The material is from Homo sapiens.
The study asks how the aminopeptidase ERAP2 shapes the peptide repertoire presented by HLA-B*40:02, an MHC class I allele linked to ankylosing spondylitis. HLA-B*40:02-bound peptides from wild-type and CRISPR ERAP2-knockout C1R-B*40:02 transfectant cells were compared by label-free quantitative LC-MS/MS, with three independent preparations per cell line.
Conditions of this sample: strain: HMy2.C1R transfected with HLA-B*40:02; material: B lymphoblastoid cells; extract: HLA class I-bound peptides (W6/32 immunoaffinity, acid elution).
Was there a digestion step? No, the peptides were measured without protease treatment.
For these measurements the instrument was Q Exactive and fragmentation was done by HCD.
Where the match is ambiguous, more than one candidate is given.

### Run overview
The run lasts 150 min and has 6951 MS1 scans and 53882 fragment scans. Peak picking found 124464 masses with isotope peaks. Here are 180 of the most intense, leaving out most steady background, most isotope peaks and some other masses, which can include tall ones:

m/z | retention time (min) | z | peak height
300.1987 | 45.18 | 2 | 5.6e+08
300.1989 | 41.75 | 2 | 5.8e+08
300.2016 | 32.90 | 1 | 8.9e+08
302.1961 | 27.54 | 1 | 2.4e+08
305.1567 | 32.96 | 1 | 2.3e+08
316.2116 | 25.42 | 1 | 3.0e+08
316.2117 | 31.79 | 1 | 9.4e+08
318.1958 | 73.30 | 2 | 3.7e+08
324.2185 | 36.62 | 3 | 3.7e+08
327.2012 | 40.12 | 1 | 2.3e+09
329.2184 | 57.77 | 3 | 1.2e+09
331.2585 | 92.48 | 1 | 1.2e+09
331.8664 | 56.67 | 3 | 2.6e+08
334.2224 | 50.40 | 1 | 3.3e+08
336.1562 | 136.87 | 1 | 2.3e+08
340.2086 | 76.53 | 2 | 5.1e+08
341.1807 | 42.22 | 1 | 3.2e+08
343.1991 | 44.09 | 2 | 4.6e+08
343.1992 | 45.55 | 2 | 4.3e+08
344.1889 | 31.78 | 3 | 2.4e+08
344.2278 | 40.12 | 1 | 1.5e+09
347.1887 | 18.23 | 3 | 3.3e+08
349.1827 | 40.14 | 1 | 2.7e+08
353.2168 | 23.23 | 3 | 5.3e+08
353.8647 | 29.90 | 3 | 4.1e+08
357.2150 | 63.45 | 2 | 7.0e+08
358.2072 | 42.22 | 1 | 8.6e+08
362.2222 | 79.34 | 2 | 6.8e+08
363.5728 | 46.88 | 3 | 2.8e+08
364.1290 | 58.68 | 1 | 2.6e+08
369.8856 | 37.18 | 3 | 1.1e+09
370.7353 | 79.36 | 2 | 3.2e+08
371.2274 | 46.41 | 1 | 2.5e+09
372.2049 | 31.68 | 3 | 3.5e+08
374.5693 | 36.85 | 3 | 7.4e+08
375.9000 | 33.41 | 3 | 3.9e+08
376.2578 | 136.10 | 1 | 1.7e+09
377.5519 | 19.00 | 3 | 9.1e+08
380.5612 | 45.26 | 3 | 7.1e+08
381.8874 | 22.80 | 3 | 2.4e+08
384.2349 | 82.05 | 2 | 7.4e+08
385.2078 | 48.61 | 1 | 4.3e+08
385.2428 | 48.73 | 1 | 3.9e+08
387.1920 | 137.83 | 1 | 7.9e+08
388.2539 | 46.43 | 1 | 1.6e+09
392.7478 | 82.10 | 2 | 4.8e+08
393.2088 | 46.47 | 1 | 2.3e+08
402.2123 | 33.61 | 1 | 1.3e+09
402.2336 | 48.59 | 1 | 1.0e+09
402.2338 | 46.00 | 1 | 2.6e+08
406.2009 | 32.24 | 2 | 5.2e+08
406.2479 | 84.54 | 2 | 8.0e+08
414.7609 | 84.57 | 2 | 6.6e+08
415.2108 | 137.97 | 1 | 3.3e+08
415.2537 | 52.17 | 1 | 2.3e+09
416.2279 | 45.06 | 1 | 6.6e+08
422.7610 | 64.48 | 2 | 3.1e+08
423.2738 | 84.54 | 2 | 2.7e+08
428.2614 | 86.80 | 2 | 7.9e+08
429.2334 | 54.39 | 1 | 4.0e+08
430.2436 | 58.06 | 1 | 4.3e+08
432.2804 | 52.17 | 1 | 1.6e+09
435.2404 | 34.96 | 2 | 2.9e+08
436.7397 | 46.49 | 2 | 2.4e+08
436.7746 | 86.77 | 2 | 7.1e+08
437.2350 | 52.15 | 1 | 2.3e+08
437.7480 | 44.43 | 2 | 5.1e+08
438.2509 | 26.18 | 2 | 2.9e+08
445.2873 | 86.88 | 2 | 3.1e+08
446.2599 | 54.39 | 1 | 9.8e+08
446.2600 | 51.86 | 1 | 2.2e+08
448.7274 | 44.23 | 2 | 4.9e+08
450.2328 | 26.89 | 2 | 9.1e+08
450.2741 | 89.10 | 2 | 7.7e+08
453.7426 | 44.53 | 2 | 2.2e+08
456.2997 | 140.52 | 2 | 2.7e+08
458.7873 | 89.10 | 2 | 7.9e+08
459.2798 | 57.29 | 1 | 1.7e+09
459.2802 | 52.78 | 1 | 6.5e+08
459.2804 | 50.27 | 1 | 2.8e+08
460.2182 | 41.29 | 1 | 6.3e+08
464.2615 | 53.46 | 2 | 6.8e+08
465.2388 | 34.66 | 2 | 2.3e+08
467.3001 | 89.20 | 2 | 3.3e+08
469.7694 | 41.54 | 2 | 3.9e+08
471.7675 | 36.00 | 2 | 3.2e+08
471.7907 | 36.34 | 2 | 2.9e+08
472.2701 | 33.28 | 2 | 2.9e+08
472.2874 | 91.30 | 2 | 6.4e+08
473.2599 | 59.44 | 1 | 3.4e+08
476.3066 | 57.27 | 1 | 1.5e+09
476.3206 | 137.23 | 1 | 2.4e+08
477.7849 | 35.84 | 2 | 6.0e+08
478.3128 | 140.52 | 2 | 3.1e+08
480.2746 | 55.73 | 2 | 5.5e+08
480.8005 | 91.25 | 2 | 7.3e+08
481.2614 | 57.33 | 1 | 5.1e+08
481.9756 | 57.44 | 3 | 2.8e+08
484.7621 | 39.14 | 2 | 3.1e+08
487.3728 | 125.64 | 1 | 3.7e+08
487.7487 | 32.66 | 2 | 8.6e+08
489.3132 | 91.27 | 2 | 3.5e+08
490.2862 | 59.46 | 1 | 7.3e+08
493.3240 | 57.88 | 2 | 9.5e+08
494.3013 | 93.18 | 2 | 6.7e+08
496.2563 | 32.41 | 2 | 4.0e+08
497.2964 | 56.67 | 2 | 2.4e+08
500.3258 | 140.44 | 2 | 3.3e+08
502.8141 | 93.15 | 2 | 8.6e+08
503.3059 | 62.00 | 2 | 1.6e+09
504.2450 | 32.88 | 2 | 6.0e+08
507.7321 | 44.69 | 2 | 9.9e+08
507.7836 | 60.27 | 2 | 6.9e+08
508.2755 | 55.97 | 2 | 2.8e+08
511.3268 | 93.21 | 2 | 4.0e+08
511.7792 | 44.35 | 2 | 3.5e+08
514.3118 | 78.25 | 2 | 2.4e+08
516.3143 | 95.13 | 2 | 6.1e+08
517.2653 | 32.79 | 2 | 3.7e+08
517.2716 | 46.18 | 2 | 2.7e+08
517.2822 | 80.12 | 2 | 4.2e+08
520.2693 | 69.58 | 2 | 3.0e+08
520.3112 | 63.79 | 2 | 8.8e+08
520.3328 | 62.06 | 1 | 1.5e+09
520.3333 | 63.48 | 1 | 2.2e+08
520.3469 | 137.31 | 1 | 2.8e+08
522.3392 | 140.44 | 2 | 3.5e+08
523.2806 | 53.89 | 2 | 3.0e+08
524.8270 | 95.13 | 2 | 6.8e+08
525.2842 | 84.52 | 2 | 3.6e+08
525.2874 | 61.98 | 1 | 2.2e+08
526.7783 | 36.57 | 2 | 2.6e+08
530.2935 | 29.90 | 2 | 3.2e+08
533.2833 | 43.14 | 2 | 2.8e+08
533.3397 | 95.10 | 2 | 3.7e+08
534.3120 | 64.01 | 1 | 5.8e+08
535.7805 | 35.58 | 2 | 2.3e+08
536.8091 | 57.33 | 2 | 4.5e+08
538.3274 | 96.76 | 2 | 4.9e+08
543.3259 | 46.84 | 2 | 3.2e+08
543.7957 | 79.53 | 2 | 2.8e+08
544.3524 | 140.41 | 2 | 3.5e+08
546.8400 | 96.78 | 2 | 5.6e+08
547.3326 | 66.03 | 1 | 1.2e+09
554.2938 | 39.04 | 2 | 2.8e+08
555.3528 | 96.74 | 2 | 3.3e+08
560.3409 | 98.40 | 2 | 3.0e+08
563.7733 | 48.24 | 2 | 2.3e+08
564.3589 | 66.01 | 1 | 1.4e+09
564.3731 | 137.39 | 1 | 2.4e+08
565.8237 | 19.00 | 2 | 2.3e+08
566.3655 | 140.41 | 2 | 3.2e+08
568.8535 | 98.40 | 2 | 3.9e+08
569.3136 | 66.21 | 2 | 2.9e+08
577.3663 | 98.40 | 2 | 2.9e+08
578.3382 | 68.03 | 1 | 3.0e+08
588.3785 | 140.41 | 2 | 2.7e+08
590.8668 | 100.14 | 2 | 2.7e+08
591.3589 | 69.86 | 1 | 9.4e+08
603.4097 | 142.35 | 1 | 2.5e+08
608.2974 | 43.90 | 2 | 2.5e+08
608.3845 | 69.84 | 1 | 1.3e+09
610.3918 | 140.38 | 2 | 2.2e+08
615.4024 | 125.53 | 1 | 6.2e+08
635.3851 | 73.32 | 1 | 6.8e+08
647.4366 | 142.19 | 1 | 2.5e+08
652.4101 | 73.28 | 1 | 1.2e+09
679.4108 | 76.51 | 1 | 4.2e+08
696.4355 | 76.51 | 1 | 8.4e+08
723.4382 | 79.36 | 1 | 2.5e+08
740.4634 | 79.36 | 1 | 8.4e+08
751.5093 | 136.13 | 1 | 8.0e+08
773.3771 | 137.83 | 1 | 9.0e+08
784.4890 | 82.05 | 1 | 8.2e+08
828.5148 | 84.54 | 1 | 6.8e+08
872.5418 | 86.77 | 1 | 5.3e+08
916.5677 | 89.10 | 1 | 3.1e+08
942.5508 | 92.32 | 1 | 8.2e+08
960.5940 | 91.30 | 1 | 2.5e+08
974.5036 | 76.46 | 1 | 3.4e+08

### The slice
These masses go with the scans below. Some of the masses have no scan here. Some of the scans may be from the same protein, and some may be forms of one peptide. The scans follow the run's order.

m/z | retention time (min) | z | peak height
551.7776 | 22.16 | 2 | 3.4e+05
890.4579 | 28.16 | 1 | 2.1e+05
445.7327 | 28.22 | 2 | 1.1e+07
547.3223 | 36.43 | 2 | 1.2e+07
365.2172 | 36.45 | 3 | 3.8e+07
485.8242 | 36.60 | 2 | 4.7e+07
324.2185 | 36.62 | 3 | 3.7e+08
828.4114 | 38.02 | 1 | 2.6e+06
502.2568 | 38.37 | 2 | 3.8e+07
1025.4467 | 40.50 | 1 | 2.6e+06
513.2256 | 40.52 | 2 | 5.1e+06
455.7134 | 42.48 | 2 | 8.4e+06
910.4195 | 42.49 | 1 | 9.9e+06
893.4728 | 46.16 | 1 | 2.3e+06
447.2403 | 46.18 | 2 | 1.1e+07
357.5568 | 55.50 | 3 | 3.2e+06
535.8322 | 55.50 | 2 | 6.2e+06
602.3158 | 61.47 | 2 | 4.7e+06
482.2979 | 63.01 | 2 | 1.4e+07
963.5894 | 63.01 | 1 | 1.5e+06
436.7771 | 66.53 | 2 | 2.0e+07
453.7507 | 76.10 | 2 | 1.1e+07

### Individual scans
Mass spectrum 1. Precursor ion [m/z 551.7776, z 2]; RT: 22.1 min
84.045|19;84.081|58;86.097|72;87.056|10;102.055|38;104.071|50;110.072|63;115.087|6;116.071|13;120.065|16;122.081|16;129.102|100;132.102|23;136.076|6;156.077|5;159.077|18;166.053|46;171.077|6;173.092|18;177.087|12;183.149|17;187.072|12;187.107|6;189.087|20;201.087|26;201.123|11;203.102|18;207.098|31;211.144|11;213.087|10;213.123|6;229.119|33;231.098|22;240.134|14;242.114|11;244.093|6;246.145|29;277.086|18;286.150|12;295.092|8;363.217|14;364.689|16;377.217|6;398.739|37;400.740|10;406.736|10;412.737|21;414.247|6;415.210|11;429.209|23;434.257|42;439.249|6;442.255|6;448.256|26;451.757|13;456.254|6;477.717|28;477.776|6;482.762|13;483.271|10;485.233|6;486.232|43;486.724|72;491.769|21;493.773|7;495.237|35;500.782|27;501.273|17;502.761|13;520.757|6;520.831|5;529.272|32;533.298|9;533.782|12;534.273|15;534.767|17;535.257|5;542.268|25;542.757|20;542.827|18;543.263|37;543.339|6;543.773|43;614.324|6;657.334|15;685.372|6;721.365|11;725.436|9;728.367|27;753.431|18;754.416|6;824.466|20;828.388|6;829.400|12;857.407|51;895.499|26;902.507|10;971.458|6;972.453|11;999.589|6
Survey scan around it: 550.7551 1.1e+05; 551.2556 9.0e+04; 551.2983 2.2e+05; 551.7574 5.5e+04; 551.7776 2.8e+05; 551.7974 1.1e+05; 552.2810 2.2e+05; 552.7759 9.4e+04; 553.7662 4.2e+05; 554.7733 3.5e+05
Interpreted peaks: y1 +L = 132.10, y2 +N = 246.15, b2 +RE = 286.15, b3 +K = 414.25, b5 +NE = 657.33, b6 +A = 728.37, b6++ = 364.69, b7 +E = 857.41, b7++ = 429.21, b8 +N = 971.46, b8++ = 486.23, y2-NH3 = 229.12, b8-NH3++ = 477.72, precursor-NH3++ = 543.26, Imm-E-H2O = 84.05, Imm-K-NH3 = 84.08, Imm-L/I = 86.10, Imm-N = 87.06, Imm-E = 102.06
What it could be:
1) REKNEAENL | 0.99
From: Splicing factor, suppressor of white-apricot homolog (SFSWAP, Q12872)

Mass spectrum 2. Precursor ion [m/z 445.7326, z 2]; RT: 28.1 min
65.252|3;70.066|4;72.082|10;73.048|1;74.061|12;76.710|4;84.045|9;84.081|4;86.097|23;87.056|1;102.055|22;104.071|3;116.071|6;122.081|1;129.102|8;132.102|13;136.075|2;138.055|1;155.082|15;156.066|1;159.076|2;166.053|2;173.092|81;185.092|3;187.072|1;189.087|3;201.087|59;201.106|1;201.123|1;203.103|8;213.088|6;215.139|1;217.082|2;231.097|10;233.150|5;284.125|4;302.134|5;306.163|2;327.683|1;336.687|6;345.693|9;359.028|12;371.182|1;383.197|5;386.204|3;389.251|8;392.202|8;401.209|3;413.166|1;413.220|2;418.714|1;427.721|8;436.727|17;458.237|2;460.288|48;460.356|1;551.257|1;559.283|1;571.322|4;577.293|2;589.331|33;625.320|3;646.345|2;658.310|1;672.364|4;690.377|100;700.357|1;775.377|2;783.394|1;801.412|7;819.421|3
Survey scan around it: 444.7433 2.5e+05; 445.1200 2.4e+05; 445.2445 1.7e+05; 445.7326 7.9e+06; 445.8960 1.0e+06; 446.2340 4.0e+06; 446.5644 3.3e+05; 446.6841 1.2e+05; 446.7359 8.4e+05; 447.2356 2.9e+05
Interpreted peaks: y1 +L = 132.10, y2 +T = 233.15, y3 +R = 389.25, y4 +A = 460.29, y5 +E = 589.33, y6 +T = 690.38, y6++ = 345.69, y7 +E = 819.42, b2 +AE = 201.09, b3 +T = 302.13, b6 +EAR = 658.31, y2-H2O = 215.14, y5-H2O = 571.32, y6-H2O = 672.36, y6-H2O++ = 336.69, y7-H2O = 801.41, y7-H2O++ = 401.21, b3-H2O = 284.13, b4-H2O = 413.17, b7-H2O++ = 371.18, a2 = 173.09, precursor-H2O++ = 436.73, internal ET-CO = 203.10, internal ET-H2O = 213.09, internal ET = 231.10, internal TEAR = 458.24, Imm-T = 74.06, Imm-E-H2O = 84.05, Imm-L/I = 86.10, Imm-E = 102.06
What it could be:
1) AETEARTL | 0.99
From: Protein CIP2A (CIP2A, Q8TCG1)

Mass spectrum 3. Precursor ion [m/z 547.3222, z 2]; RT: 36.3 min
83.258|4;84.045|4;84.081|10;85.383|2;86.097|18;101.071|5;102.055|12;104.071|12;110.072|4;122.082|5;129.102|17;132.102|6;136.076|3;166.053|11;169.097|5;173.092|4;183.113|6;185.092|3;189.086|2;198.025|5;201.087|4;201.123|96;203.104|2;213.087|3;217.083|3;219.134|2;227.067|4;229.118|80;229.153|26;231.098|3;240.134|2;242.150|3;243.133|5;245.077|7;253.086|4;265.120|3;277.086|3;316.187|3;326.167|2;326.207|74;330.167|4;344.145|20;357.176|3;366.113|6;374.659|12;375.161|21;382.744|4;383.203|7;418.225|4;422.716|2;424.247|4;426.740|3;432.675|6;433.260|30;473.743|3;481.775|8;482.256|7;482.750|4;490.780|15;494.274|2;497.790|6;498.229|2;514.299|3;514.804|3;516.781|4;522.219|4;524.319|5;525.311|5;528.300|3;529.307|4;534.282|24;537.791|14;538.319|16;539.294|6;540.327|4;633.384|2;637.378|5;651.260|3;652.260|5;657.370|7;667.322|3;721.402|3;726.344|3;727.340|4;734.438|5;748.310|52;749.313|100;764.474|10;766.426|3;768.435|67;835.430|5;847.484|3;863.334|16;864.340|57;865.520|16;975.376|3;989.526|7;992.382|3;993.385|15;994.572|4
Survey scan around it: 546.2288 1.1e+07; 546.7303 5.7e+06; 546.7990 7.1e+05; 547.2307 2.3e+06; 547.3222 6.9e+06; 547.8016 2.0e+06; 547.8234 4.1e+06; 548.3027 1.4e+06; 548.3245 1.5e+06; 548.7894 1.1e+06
Interpreted peaks: y1 +L = 132.10, y2 +P = 229.15, y3 +P = 326.21, y7 = 764.47, y7++ = 382.74, y8 +T = 865.52, y8++ = 433.26, y9 +E = 994.57, y9++ = 497.79, b2 +VE = 229.12, b3 +T = 330.17, b7 = 768.44, b9++ +PP = 481.78, b8-H2O = 847.48, b8-H2O++ = 424.25, a2 = 201.12, precursor-H2O++ = 538.32, internal ET-CO = 203.10, internal ET-H2O = 213.09, internal ET = 231.10, internal PRGKPP = 633.38, Imm-E-H2O = 84.05, Imm-K-NH3 = 84.08, Imm-L/I = 86.10, Imm-E = 102.06
What it could be:
1) VETPRGKPPL | 0.99
From: Heme oxygenase 1 (HMOX1, P09601)

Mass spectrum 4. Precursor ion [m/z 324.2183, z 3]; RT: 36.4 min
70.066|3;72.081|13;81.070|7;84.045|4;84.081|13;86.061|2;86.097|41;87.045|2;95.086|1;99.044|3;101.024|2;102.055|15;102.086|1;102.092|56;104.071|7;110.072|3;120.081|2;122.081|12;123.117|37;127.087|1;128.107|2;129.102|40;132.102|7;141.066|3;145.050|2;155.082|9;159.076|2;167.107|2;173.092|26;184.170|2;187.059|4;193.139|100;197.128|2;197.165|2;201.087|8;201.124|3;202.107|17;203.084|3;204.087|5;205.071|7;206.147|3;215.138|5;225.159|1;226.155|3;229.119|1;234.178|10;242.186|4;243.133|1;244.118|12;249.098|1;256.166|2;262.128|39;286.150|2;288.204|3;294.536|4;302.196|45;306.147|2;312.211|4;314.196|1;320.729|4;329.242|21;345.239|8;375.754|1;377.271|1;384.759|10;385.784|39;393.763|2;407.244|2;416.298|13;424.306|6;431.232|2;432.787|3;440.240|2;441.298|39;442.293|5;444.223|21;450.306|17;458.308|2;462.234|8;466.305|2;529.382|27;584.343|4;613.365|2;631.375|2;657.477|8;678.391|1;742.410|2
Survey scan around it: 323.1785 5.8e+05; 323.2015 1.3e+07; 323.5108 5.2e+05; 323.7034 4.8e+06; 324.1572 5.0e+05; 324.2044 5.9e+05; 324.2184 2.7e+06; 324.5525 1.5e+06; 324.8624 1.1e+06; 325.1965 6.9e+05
Interpreted peaks: y1 +L = 132.10, y2 +R = 288.20, y3 +K = 416.30, y4 +I = 529.38, y5 +K = 657.48, y5++ = 329.24, y6++ +L = 385.78, y7++ +E = 450.31, b2 +AE = 201.09, y5-NH3++ = 320.73, y6-NH3++ = 377.27, y7-H2O++ = 441.30, a2 = 173.09, Imm-E-H2O = 84.05, Imm-K-NH3 = 84.08, Imm-L/I = 86.10, Imm-E = 102.06
What it could be:
1) AELKIKRL | 0.98
From: Large ribosomal subunit protein uL30 (RPL7, P18124)

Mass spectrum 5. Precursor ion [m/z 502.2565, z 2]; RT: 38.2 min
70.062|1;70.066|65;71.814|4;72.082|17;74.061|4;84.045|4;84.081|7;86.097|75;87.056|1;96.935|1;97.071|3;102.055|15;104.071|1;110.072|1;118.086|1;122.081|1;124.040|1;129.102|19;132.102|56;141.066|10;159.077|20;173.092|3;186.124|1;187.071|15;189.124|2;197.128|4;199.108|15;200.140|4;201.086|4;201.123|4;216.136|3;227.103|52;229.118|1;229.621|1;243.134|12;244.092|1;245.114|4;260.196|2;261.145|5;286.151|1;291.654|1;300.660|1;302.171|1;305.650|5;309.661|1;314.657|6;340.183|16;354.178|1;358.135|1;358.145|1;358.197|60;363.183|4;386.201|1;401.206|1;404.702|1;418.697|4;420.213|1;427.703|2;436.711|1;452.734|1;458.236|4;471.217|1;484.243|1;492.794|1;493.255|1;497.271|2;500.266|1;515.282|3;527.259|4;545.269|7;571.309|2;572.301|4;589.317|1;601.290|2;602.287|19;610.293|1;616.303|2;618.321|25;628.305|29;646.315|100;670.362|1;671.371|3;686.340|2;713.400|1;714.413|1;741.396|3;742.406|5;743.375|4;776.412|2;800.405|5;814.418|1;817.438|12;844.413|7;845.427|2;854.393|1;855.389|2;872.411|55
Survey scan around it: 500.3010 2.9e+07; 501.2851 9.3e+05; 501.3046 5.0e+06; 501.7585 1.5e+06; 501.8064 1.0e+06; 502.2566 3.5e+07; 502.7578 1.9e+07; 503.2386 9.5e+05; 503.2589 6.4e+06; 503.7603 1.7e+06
Interpreted peaks: y1 +I = 132.10, y2 +E = 261.15, y3 +P = 358.20, b2 +RE = 286.15, b4 +AT = 458.24, b4++ = 229.62, b5 +S = 545.27, b6 +T = 646.32, b7 +P = 743.38, b8 +E = 872.41, b8++ = 436.71, y2-H2O = 243.13, y3-H2O = 340.18, b5-H2O = 527.26, b6-H2O = 628.31, b6-H2O++ = 314.66, b7-H2O++ = 363.18, b8-H2O = 854.39, b8-NH3 = 855.39, b8-H2O++ = 427.70, a6 = 618.32, a8 = 844.41, precursor-H2O++ = 493.26, internal AT = 173.09, internal TP = 199.11, internal EA = 201.09, internal PE = 227.10, Imm-P = 70.07, Imm-T = 74.06, Imm-E-H2O = 84.05, Imm-L/I = 86.10, Imm-E = 102.06
What it could be:
1) REATSTPEI | 0.90
From: E3 ubiquitin-protein ligase RNF4 (RNF4, P78317)

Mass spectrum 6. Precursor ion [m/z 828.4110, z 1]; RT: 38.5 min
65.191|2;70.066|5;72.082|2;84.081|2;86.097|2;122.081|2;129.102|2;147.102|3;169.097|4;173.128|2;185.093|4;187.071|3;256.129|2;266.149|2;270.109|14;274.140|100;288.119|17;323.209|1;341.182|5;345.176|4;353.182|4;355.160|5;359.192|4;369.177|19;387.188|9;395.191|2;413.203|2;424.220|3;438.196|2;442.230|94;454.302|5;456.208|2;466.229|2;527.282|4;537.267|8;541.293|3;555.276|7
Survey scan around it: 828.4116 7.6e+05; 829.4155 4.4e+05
Interpreted peaks: y3 +PSA = 274.14, y4 +A = 345.18, y5 +P = 442.23, y6 +V = 541.29, b2 +GE = 187.07, b3 +T = 288.12, b4 +V = 387.19, b6 +PA = 555.28, y3-H2O = 256.13, y5-H2O = 424.22, b4-H2O = 369.18, b5-H2O = 466.23, b6-H2O = 537.27, a4 = 359.19, a6 = 527.28, internal PA = 169.10, internal PS = 185.09, internal PAP = 266.15, internal PAPS = 353.18, Imm-P = 70.07, Imm-V = 72.08
What it could be:
1) GETVPAPSA | 0.99
From: Diphthamide biosynthesis protein 3 (DPH3, Q96FX2)

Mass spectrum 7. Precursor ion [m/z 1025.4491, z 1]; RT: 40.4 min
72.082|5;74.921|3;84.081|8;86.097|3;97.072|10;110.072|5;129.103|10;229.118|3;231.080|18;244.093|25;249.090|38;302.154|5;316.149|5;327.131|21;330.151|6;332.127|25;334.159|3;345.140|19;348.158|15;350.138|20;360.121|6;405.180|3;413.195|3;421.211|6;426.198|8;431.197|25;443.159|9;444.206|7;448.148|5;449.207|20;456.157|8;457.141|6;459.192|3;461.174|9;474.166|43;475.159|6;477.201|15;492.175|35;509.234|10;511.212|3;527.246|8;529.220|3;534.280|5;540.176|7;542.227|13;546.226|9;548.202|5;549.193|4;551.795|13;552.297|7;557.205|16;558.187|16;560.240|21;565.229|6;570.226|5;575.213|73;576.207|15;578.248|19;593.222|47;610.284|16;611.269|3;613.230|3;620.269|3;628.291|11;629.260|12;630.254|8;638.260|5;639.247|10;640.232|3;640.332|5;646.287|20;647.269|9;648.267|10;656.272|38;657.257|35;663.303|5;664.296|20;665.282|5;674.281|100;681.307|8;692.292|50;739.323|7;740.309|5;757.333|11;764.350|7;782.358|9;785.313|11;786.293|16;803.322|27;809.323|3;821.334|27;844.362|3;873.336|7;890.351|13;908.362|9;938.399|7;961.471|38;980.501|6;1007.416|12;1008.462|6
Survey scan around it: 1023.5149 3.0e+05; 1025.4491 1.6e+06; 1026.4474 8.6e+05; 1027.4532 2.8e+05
Interpreted peaks: y3 +ESV = 334.16, y5 +TV = 534.28, y6 +M(ox) = 681.31, y7 +T = 782.36, b2 +NE = 244.09, b3 +T = 345.14, b4 +M(ox) = 492.18, b5 +T = 593.22, b6 +V = 692.29, b7 +E = 821.33, b8 +S = 908.36, y3-H2O = 316.15, y6-H2O = 663.30, y7-H2O = 764.35, b4-H2O = 474.17, b5-CH4SO = 529.22, b5-H2O = 575.21, b6-CH4SO = 628.29, b6-H2O = 674.28, b7-CH4SO = 757.33, b7-H2O = 803.32, b8-CH4SO = 844.36, b8-H2O = 890.35, a5 = 565.23, a6 = 664.30, internal TM(ox)T-H2O = 332.13, internal M(ox)TV = 348.16, internal TM(ox)T = 350.14, internal TM(ox)TV = 449.21, internal M(ox)TVE = 477.20, Imm-V = 72.08
What it could be:
1) NETM(ox)TVESV | 0.99
From: Proteasome subunit alpha type-5 (PSMA5, P28066)

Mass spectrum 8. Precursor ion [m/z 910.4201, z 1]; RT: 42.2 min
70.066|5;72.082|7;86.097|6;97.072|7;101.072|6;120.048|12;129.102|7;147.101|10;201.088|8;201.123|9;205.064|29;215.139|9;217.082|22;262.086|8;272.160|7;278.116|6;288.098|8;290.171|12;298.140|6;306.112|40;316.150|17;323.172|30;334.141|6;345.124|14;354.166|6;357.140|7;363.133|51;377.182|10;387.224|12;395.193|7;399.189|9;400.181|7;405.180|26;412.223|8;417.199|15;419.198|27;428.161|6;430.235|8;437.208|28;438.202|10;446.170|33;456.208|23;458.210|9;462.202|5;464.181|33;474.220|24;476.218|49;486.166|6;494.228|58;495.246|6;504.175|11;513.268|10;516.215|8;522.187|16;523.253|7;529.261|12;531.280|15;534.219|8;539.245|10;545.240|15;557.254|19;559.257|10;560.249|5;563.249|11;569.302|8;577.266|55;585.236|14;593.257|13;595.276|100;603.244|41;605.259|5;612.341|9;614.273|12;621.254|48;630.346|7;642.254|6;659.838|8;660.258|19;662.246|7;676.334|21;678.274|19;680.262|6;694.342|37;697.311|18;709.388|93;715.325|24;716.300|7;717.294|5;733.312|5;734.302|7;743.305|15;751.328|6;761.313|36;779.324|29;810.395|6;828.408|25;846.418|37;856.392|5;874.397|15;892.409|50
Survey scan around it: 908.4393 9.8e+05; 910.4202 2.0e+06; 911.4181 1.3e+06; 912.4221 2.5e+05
Interpreted peaks: y3 +GTL = 290.17, y4 +M(ox) = 437.21, y5 +G = 494.23, y6 +T = 595.28, y7 +V = 694.34, b2 +SE = 217.08, b3 +V = 316.15, b4 +T = 417.20, b5 +G = 474.22, b6 +M(ox) = 621.25, b7 +G = 678.27, b8 +T = 779.32, y2-H2O = 215.14, y3-H2O = 272.16, y4-H2O = 419.20, y5-H2O = 476.22, y6-CH4SO = 531.28, y6-H2O = 577.27, y7-CH4SO = 630.35, y7-H2O = 676.33, b4-H2O = 399.19, b5-H2O = 456.21, b6-CH4SO = 557.25, b6-H2O = 603.24, b8-CH4SO = 715.33, b8-H2O = 761.31, a6 = 593.26, a8 = 751.33, precursor-CH4SO = 846.42, precursor-H2O = 892.41, internal VT = 201.12, internal GM(ox) = 205.06, internal GM(ox)G = 262.09, internal TGM(ox) = 306.11, internal TGM(ox)G = 363.13, internal VTGM(ox) = 405.18, Imm-V = 72.08, Imm-L/I = 86.10
What it could be:
1) SEVTGM(ox)GTL | 0.99
From: Poly(rC)-binding protein 3 (PCBP3, P57721)

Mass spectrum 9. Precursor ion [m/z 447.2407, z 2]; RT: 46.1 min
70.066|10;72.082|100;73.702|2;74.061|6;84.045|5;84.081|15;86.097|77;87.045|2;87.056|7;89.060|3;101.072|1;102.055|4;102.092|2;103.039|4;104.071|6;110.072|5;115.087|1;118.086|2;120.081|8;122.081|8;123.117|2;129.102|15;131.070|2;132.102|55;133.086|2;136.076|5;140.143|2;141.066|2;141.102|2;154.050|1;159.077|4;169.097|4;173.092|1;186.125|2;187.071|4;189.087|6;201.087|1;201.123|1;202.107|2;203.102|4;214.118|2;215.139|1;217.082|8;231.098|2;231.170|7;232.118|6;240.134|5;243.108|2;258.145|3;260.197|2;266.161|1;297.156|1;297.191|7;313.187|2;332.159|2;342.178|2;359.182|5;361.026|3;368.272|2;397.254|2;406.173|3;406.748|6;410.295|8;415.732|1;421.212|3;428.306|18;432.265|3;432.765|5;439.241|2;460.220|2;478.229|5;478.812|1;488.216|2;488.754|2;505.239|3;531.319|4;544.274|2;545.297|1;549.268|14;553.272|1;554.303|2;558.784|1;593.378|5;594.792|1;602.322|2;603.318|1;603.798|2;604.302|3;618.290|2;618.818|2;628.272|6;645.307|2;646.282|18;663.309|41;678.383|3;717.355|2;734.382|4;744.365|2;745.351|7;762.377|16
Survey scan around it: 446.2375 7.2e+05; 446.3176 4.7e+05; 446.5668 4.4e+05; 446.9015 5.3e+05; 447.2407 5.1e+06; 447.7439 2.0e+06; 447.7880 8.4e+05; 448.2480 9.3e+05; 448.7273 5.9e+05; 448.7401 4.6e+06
Interpreted peaks: y1 +L = 132.10, y2 +V = 231.17, b2 +KE = 258.15, b3 +Y = 421.21, b4 +G = 478.23, b5 +A = 549.27, b6 +N = 663.31, b6++ = 332.16, b7 +V = 762.38, b2-H2O = 240.13, b4-H2O = 460.22, b6-NH3 = 646.28, b7-H2O = 744.37, b7-NH3 = 745.35, a7 = 734.38, internal NV-CO = 186.13, internal NV = 214.12, internal GAN = 243.11, internal GANV = 342.18, internal YGAN = 406.17, Imm-V = 72.08, Imm-E-H2O = 84.05, Imm-K-NH3 = 84.08, Imm-L/I = 86.10, Imm-N = 87.06, Imm-E = 102.06, Imm-Y = 136.08
What it could be:
1) KEYGANVL | 0.99
From: Sorting nexin-17 (SNX17, Q15036)

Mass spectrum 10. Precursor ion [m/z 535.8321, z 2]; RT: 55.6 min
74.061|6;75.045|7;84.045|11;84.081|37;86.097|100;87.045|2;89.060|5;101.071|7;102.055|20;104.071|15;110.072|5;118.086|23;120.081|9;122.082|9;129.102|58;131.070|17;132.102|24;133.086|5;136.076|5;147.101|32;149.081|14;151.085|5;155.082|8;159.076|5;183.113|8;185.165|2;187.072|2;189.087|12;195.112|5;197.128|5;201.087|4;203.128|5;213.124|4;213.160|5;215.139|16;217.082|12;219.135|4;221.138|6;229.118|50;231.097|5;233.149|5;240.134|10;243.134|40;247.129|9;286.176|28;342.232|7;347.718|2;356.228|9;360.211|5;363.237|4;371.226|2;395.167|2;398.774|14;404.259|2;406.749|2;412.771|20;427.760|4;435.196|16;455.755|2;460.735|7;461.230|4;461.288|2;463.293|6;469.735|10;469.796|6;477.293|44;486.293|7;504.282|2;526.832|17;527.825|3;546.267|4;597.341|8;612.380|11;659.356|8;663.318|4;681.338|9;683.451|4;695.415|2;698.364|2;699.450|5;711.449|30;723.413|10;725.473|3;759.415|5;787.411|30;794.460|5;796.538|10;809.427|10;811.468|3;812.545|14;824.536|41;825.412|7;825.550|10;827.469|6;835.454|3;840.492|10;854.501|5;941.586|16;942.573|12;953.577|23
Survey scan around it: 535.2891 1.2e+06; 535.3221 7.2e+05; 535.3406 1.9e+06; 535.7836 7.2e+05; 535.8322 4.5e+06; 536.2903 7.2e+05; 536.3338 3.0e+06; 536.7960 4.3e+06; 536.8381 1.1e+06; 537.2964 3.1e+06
Interpreted peaks: y1 +V = 118.09, y2 +E = 247.13, y3 +L = 360.21, y8 = 942.57, b5 = 612.38, b6 +V = 711.45, b6++ = 356.23, b7 +L = 824.54, b7++ = 412.77, b8 +E = 953.58, b8++ = 477.29, y2-H2O = 229.12, b2-H2O = 240.13, b6-NH3++ = 347.72, b7-NH3++ = 404.26, a7 = 796.54, precursor-H2O++ = 526.83, Imm-E-H2O = 84.05, Imm-K-NH3 = 84.08, Imm-L/I = 86.10, Imm-E = 102.06
What it could be:
1) KERVVVLEV | 0.99
From: Ubiquitin carboxyl-terminal hydrolase 19 (USP19, O94966)

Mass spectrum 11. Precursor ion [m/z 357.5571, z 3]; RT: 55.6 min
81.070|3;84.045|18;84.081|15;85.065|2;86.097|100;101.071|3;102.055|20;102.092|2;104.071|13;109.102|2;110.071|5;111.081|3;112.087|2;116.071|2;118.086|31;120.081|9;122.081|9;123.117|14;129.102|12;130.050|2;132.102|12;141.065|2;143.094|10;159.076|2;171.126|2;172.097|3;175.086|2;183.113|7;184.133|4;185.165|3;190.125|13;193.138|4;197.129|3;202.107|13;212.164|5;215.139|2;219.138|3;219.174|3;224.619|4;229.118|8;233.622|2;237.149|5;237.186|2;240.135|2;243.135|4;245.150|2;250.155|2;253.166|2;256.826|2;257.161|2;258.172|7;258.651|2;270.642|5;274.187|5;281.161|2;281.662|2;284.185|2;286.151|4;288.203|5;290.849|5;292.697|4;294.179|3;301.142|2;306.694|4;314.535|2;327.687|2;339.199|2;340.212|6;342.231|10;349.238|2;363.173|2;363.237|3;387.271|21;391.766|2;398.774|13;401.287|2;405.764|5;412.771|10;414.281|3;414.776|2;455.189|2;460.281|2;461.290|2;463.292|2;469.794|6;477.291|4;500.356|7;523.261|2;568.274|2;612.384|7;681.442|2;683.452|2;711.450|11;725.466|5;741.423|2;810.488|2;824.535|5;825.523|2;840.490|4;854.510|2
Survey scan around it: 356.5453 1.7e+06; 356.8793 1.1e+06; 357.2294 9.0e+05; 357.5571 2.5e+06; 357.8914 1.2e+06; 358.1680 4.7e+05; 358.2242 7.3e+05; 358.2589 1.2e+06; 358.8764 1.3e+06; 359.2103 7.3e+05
Same neutral mass as scan 10, at another charge and at about the same time. Shared peaks include that scan's b5, b6, b7, b7++, b8++ and y1.
Interpreted peaks: y1 +V = 118.09, b4++ = 257.16, b5 +V = 612.38, b5++ = 306.69, b6 +V = 711.45, b7 +L = 824.54, b7++ = 412.77, b8++ +E = 477.29, y2-H2O = 229.12, b2-H2O = 240.14, a6 = 683.45, Imm-E-H2O = 84.05, Imm-K-NH3 = 84.08, Imm-L/I = 86.10, Imm-E = 102.06, Imm-R-NH3 = 112.09
What it could be:
1) KERVVVLEV | 0.99
From: Ubiquitin carboxyl-terminal hydrolase 19 (USP19, O94966)

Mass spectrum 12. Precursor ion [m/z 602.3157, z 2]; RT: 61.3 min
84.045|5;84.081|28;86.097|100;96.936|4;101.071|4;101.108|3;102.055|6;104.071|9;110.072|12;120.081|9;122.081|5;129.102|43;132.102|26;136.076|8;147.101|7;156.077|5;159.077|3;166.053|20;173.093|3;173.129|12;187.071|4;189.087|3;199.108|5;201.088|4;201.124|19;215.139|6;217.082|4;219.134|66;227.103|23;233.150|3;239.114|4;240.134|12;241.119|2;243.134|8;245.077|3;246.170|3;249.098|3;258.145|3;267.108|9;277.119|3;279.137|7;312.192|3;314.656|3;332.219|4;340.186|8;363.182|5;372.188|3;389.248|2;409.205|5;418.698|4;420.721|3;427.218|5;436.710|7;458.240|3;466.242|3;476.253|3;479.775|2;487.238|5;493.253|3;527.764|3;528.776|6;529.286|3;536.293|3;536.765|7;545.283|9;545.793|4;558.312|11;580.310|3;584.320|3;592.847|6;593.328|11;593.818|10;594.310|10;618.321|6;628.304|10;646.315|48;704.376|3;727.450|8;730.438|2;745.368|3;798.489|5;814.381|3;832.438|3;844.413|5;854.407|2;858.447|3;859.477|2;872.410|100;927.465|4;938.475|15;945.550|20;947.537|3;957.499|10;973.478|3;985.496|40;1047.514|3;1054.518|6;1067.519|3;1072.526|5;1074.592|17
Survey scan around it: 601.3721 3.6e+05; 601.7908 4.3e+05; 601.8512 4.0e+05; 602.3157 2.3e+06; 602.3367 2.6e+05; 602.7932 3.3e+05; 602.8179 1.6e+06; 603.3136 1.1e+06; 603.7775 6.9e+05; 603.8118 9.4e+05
Against scan 5, the neutral mass is about 200.12 Da heavier. The peaks in common include scan 5's b4, b6, b8, b8++ and y1. Shifted by that mass: scan 5's y3 to 558.31 (y5 here).
Interpreted peaks: y1 +L = 132.10, y2 +S = 219.13, y3 +I = 332.22, y5 +PE = 558.31, y10 = 1047.51, b4 = 458.24, b6 +ST = 646.32, b7++ +P = 372.19, b8 +E = 872.41, b8++ = 436.71, b9 +I = 985.50, b9++ = 493.25, b10 +S = 1072.53, b10++ = 536.77, y2-H2O = 201.12, b6-H2O = 628.30, b6-H2O++ = 314.66, b7-H2O++ = 363.18, b8-H2O = 854.41, b10-H2O = 1054.52, b10-H2O++ = 527.76, a6 = 618.32, a8 = 844.41, a9 = 957.50, internal AT = 173.09, internal TS = 189.09, internal TP = 199.11, internal EA = 201.09, internal EI-CO = 215.14, internal PE = 227.10, internal EI = 243.13, internal PEI = 340.19, internal PEIS = 427.22, Imm-E-H2O = 84.05, Imm-L/I = 86.10, Imm-E = 102.06
What it could be:
1) REATSTPEISL | 0.99
From: E3 ubiquitin-protein ligase RNF4 (RNF4, P78317)

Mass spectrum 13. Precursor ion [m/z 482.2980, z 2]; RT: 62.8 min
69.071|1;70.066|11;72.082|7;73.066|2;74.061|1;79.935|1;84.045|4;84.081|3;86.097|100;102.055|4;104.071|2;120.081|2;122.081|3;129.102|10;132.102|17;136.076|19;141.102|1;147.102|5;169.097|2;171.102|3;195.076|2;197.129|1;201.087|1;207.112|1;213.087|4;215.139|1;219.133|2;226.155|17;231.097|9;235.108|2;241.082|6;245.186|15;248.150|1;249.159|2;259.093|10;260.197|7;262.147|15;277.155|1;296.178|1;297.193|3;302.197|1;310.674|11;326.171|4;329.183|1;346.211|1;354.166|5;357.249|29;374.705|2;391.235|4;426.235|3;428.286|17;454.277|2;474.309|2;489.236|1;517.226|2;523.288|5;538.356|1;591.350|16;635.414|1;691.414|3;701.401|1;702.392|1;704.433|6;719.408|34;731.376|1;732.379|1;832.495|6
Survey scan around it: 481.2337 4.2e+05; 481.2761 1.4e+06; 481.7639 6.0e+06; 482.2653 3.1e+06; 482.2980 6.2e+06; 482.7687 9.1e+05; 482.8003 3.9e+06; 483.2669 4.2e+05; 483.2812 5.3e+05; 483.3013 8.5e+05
Interpreted peaks: y1 +L = 132.10, y2 +L = 245.19, y5 +PPV = 538.36, y6 +P = 635.41, b3 +KEA = 329.18, b4 +P = 426.24, b5 +P = 523.29, b5++ = 262.15, b6++ +P = 310.67, b7 +V = 719.41, b8 +L = 832.50, b7-H2O = 701.40, a7 = 691.41, internal AP-CO = 141.10, internal AP = 169.10, internal PV = 197.13, internal EA = 201.09, internal PPPV = 391.24, Imm-P = 70.07, Imm-V = 72.08, Imm-E-H2O = 84.05, Imm-K-NH3 = 84.08, Imm-L/I = 86.10, Imm-E = 102.06
What it could be:
1) KEAPPPVLL | 0.99
From: Protein PRRC2A (PRRC2A, P48634)

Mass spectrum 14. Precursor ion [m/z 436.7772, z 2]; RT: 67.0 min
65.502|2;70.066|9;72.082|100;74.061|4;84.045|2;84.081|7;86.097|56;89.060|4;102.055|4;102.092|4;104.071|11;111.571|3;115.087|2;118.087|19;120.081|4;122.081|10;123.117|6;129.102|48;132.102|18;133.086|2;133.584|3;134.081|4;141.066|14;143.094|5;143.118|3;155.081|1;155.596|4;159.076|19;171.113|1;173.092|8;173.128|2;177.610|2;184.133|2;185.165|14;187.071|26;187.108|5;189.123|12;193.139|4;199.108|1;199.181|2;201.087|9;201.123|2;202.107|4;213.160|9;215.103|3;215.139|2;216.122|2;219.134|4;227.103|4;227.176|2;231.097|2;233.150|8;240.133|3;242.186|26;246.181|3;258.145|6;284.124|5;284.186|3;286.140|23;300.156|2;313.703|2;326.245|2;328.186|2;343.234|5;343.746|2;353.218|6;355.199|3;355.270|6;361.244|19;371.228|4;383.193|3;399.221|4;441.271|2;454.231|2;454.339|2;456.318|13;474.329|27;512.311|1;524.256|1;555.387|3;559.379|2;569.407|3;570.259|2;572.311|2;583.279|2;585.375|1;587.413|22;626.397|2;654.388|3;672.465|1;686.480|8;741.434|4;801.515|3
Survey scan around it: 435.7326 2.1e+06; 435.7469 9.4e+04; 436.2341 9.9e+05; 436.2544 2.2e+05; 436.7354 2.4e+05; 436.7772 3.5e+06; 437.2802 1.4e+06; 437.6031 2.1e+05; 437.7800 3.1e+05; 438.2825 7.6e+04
Interpreted peaks: y1 +L = 132.10, y2 +T = 233.15, y3 +K = 361.24, y4 +L = 474.33, y5 +I = 587.41, y6 +V = 686.48, y6++ = 343.75, y7 +D = 801.52, b2 +AD = 187.07, b3 +V = 286.14, b4 +I = 399.22, b5 +L = 512.31, b7++ +KT = 371.23, y2-H2O = 215.14, y3-H2O = 343.23, y4-H2O = 456.32, y5-H2O = 569.41, a2 = 159.08, a3 = 258.15, internal VI-CO = 185.17, internal DV-CO = 187.11, internal IL-CO = 199.18, internal VI = 213.16, internal DV = 215.10, internal IL = 227.18, internal LK = 242.19, internal VIL = 326.25, internal DVI = 328.19, internal ILK = 355.27, internal DVIL = 441.27, internal VILK = 454.34, Imm-V = 72.08, Imm-T = 74.06, Imm-K-NH3 = 84.08, Imm-L/I = 86.10
What it could be:
1) ADVILKTL | 0.99
From: Protein CIP2A (CIP2A, Q8TCG1)

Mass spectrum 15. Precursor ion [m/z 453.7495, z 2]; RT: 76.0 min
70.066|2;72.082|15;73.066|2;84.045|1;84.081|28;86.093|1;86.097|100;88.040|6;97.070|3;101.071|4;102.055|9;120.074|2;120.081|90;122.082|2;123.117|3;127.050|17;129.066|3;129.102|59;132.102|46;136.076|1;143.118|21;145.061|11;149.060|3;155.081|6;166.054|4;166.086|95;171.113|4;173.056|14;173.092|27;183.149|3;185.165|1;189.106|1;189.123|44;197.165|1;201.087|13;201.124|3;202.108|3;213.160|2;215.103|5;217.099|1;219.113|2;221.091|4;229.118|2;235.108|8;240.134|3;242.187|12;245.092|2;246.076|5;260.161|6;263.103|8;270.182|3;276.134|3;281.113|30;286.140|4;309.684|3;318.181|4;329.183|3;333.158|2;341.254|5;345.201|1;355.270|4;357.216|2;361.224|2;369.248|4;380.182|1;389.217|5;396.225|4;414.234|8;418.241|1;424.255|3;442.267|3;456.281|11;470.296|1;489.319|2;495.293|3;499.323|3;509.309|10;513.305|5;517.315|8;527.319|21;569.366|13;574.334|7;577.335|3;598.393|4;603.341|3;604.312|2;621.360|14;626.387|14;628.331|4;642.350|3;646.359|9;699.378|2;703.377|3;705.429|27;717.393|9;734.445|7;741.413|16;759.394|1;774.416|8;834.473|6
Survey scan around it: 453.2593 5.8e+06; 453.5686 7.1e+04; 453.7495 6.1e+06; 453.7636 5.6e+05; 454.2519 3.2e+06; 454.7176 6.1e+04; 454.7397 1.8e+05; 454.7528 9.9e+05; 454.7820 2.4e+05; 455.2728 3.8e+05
Interpreted peaks: no ion series assigned
What it could be: unidentified
Part of the spectrum fits: AEKLGFAGL, charge 2, m/z 453.26; its peaks: y1 = 132.10, y2 = 189.12, b2 = 201.09, y3 = 260.16, b3 = 329.18, b4 = 442.27, y6 = 577.34, b6 = 646.36, y7 = 705.43, b7 = 717.39, b8 = 774.42, y8 = 834.47

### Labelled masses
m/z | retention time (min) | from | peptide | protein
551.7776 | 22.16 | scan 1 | REKNEAENL | SFSWAP
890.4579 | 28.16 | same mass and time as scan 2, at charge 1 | AETEARTL | CIP2A
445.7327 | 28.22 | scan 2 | AETEARTL | CIP2A
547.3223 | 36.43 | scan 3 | VETPRGKPPL | HMOX1
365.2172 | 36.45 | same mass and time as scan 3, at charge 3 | VETPRGKPPL | HMOX1
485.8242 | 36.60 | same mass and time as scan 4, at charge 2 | AELKIKRL | RPL7
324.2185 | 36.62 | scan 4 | AELKIKRL | RPL7
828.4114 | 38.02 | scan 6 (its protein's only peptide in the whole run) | GETVPAPSA | DPH3 (rests on one peptide)
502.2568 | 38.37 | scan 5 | REATSTPEI | RNF4
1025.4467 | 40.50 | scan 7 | NETM(ox)TVESV | PSMA5
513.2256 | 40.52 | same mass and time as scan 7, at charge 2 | NETM(ox)TVESV | PSMA5
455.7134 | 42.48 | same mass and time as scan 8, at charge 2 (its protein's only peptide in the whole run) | SEVTGM(ox)GTL | PCBP3 (rests on one peptide)
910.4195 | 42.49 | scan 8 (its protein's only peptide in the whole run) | SEVTGM(ox)GTL | PCBP3 (rests on one peptide)
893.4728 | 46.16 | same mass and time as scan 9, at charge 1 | KEYGANVL | SNX17
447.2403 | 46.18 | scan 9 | KEYGANVL | SNX17
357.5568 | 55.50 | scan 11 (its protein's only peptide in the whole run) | KERVVVLEV | USP19 (rests on one peptide)
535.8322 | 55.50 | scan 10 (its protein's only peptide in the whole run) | KERVVVLEV | USP19 (rests on one peptide)
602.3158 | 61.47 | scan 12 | REATSTPEISL | RNF4
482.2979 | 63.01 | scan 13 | KEAPPPVLL | PRRC2A
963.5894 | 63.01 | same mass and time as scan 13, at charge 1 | KEAPPPVLL | PRRC2A
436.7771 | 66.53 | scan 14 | ADVILKTL | CIP2A
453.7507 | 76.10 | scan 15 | unassigned | -

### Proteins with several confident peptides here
- Scans 2 and 14: 2 peptides of Protein CIP2A (CIP2A, Q8TCG1). These scans cover residues 476-483 and 668-675 of its 905 residues.
- Scans 5 and 12: 2 peptides of E3 ubiquitin-protein ligase RNF4 (RNF4, P78317). These scans cover residues 21-31 of its 190 residues.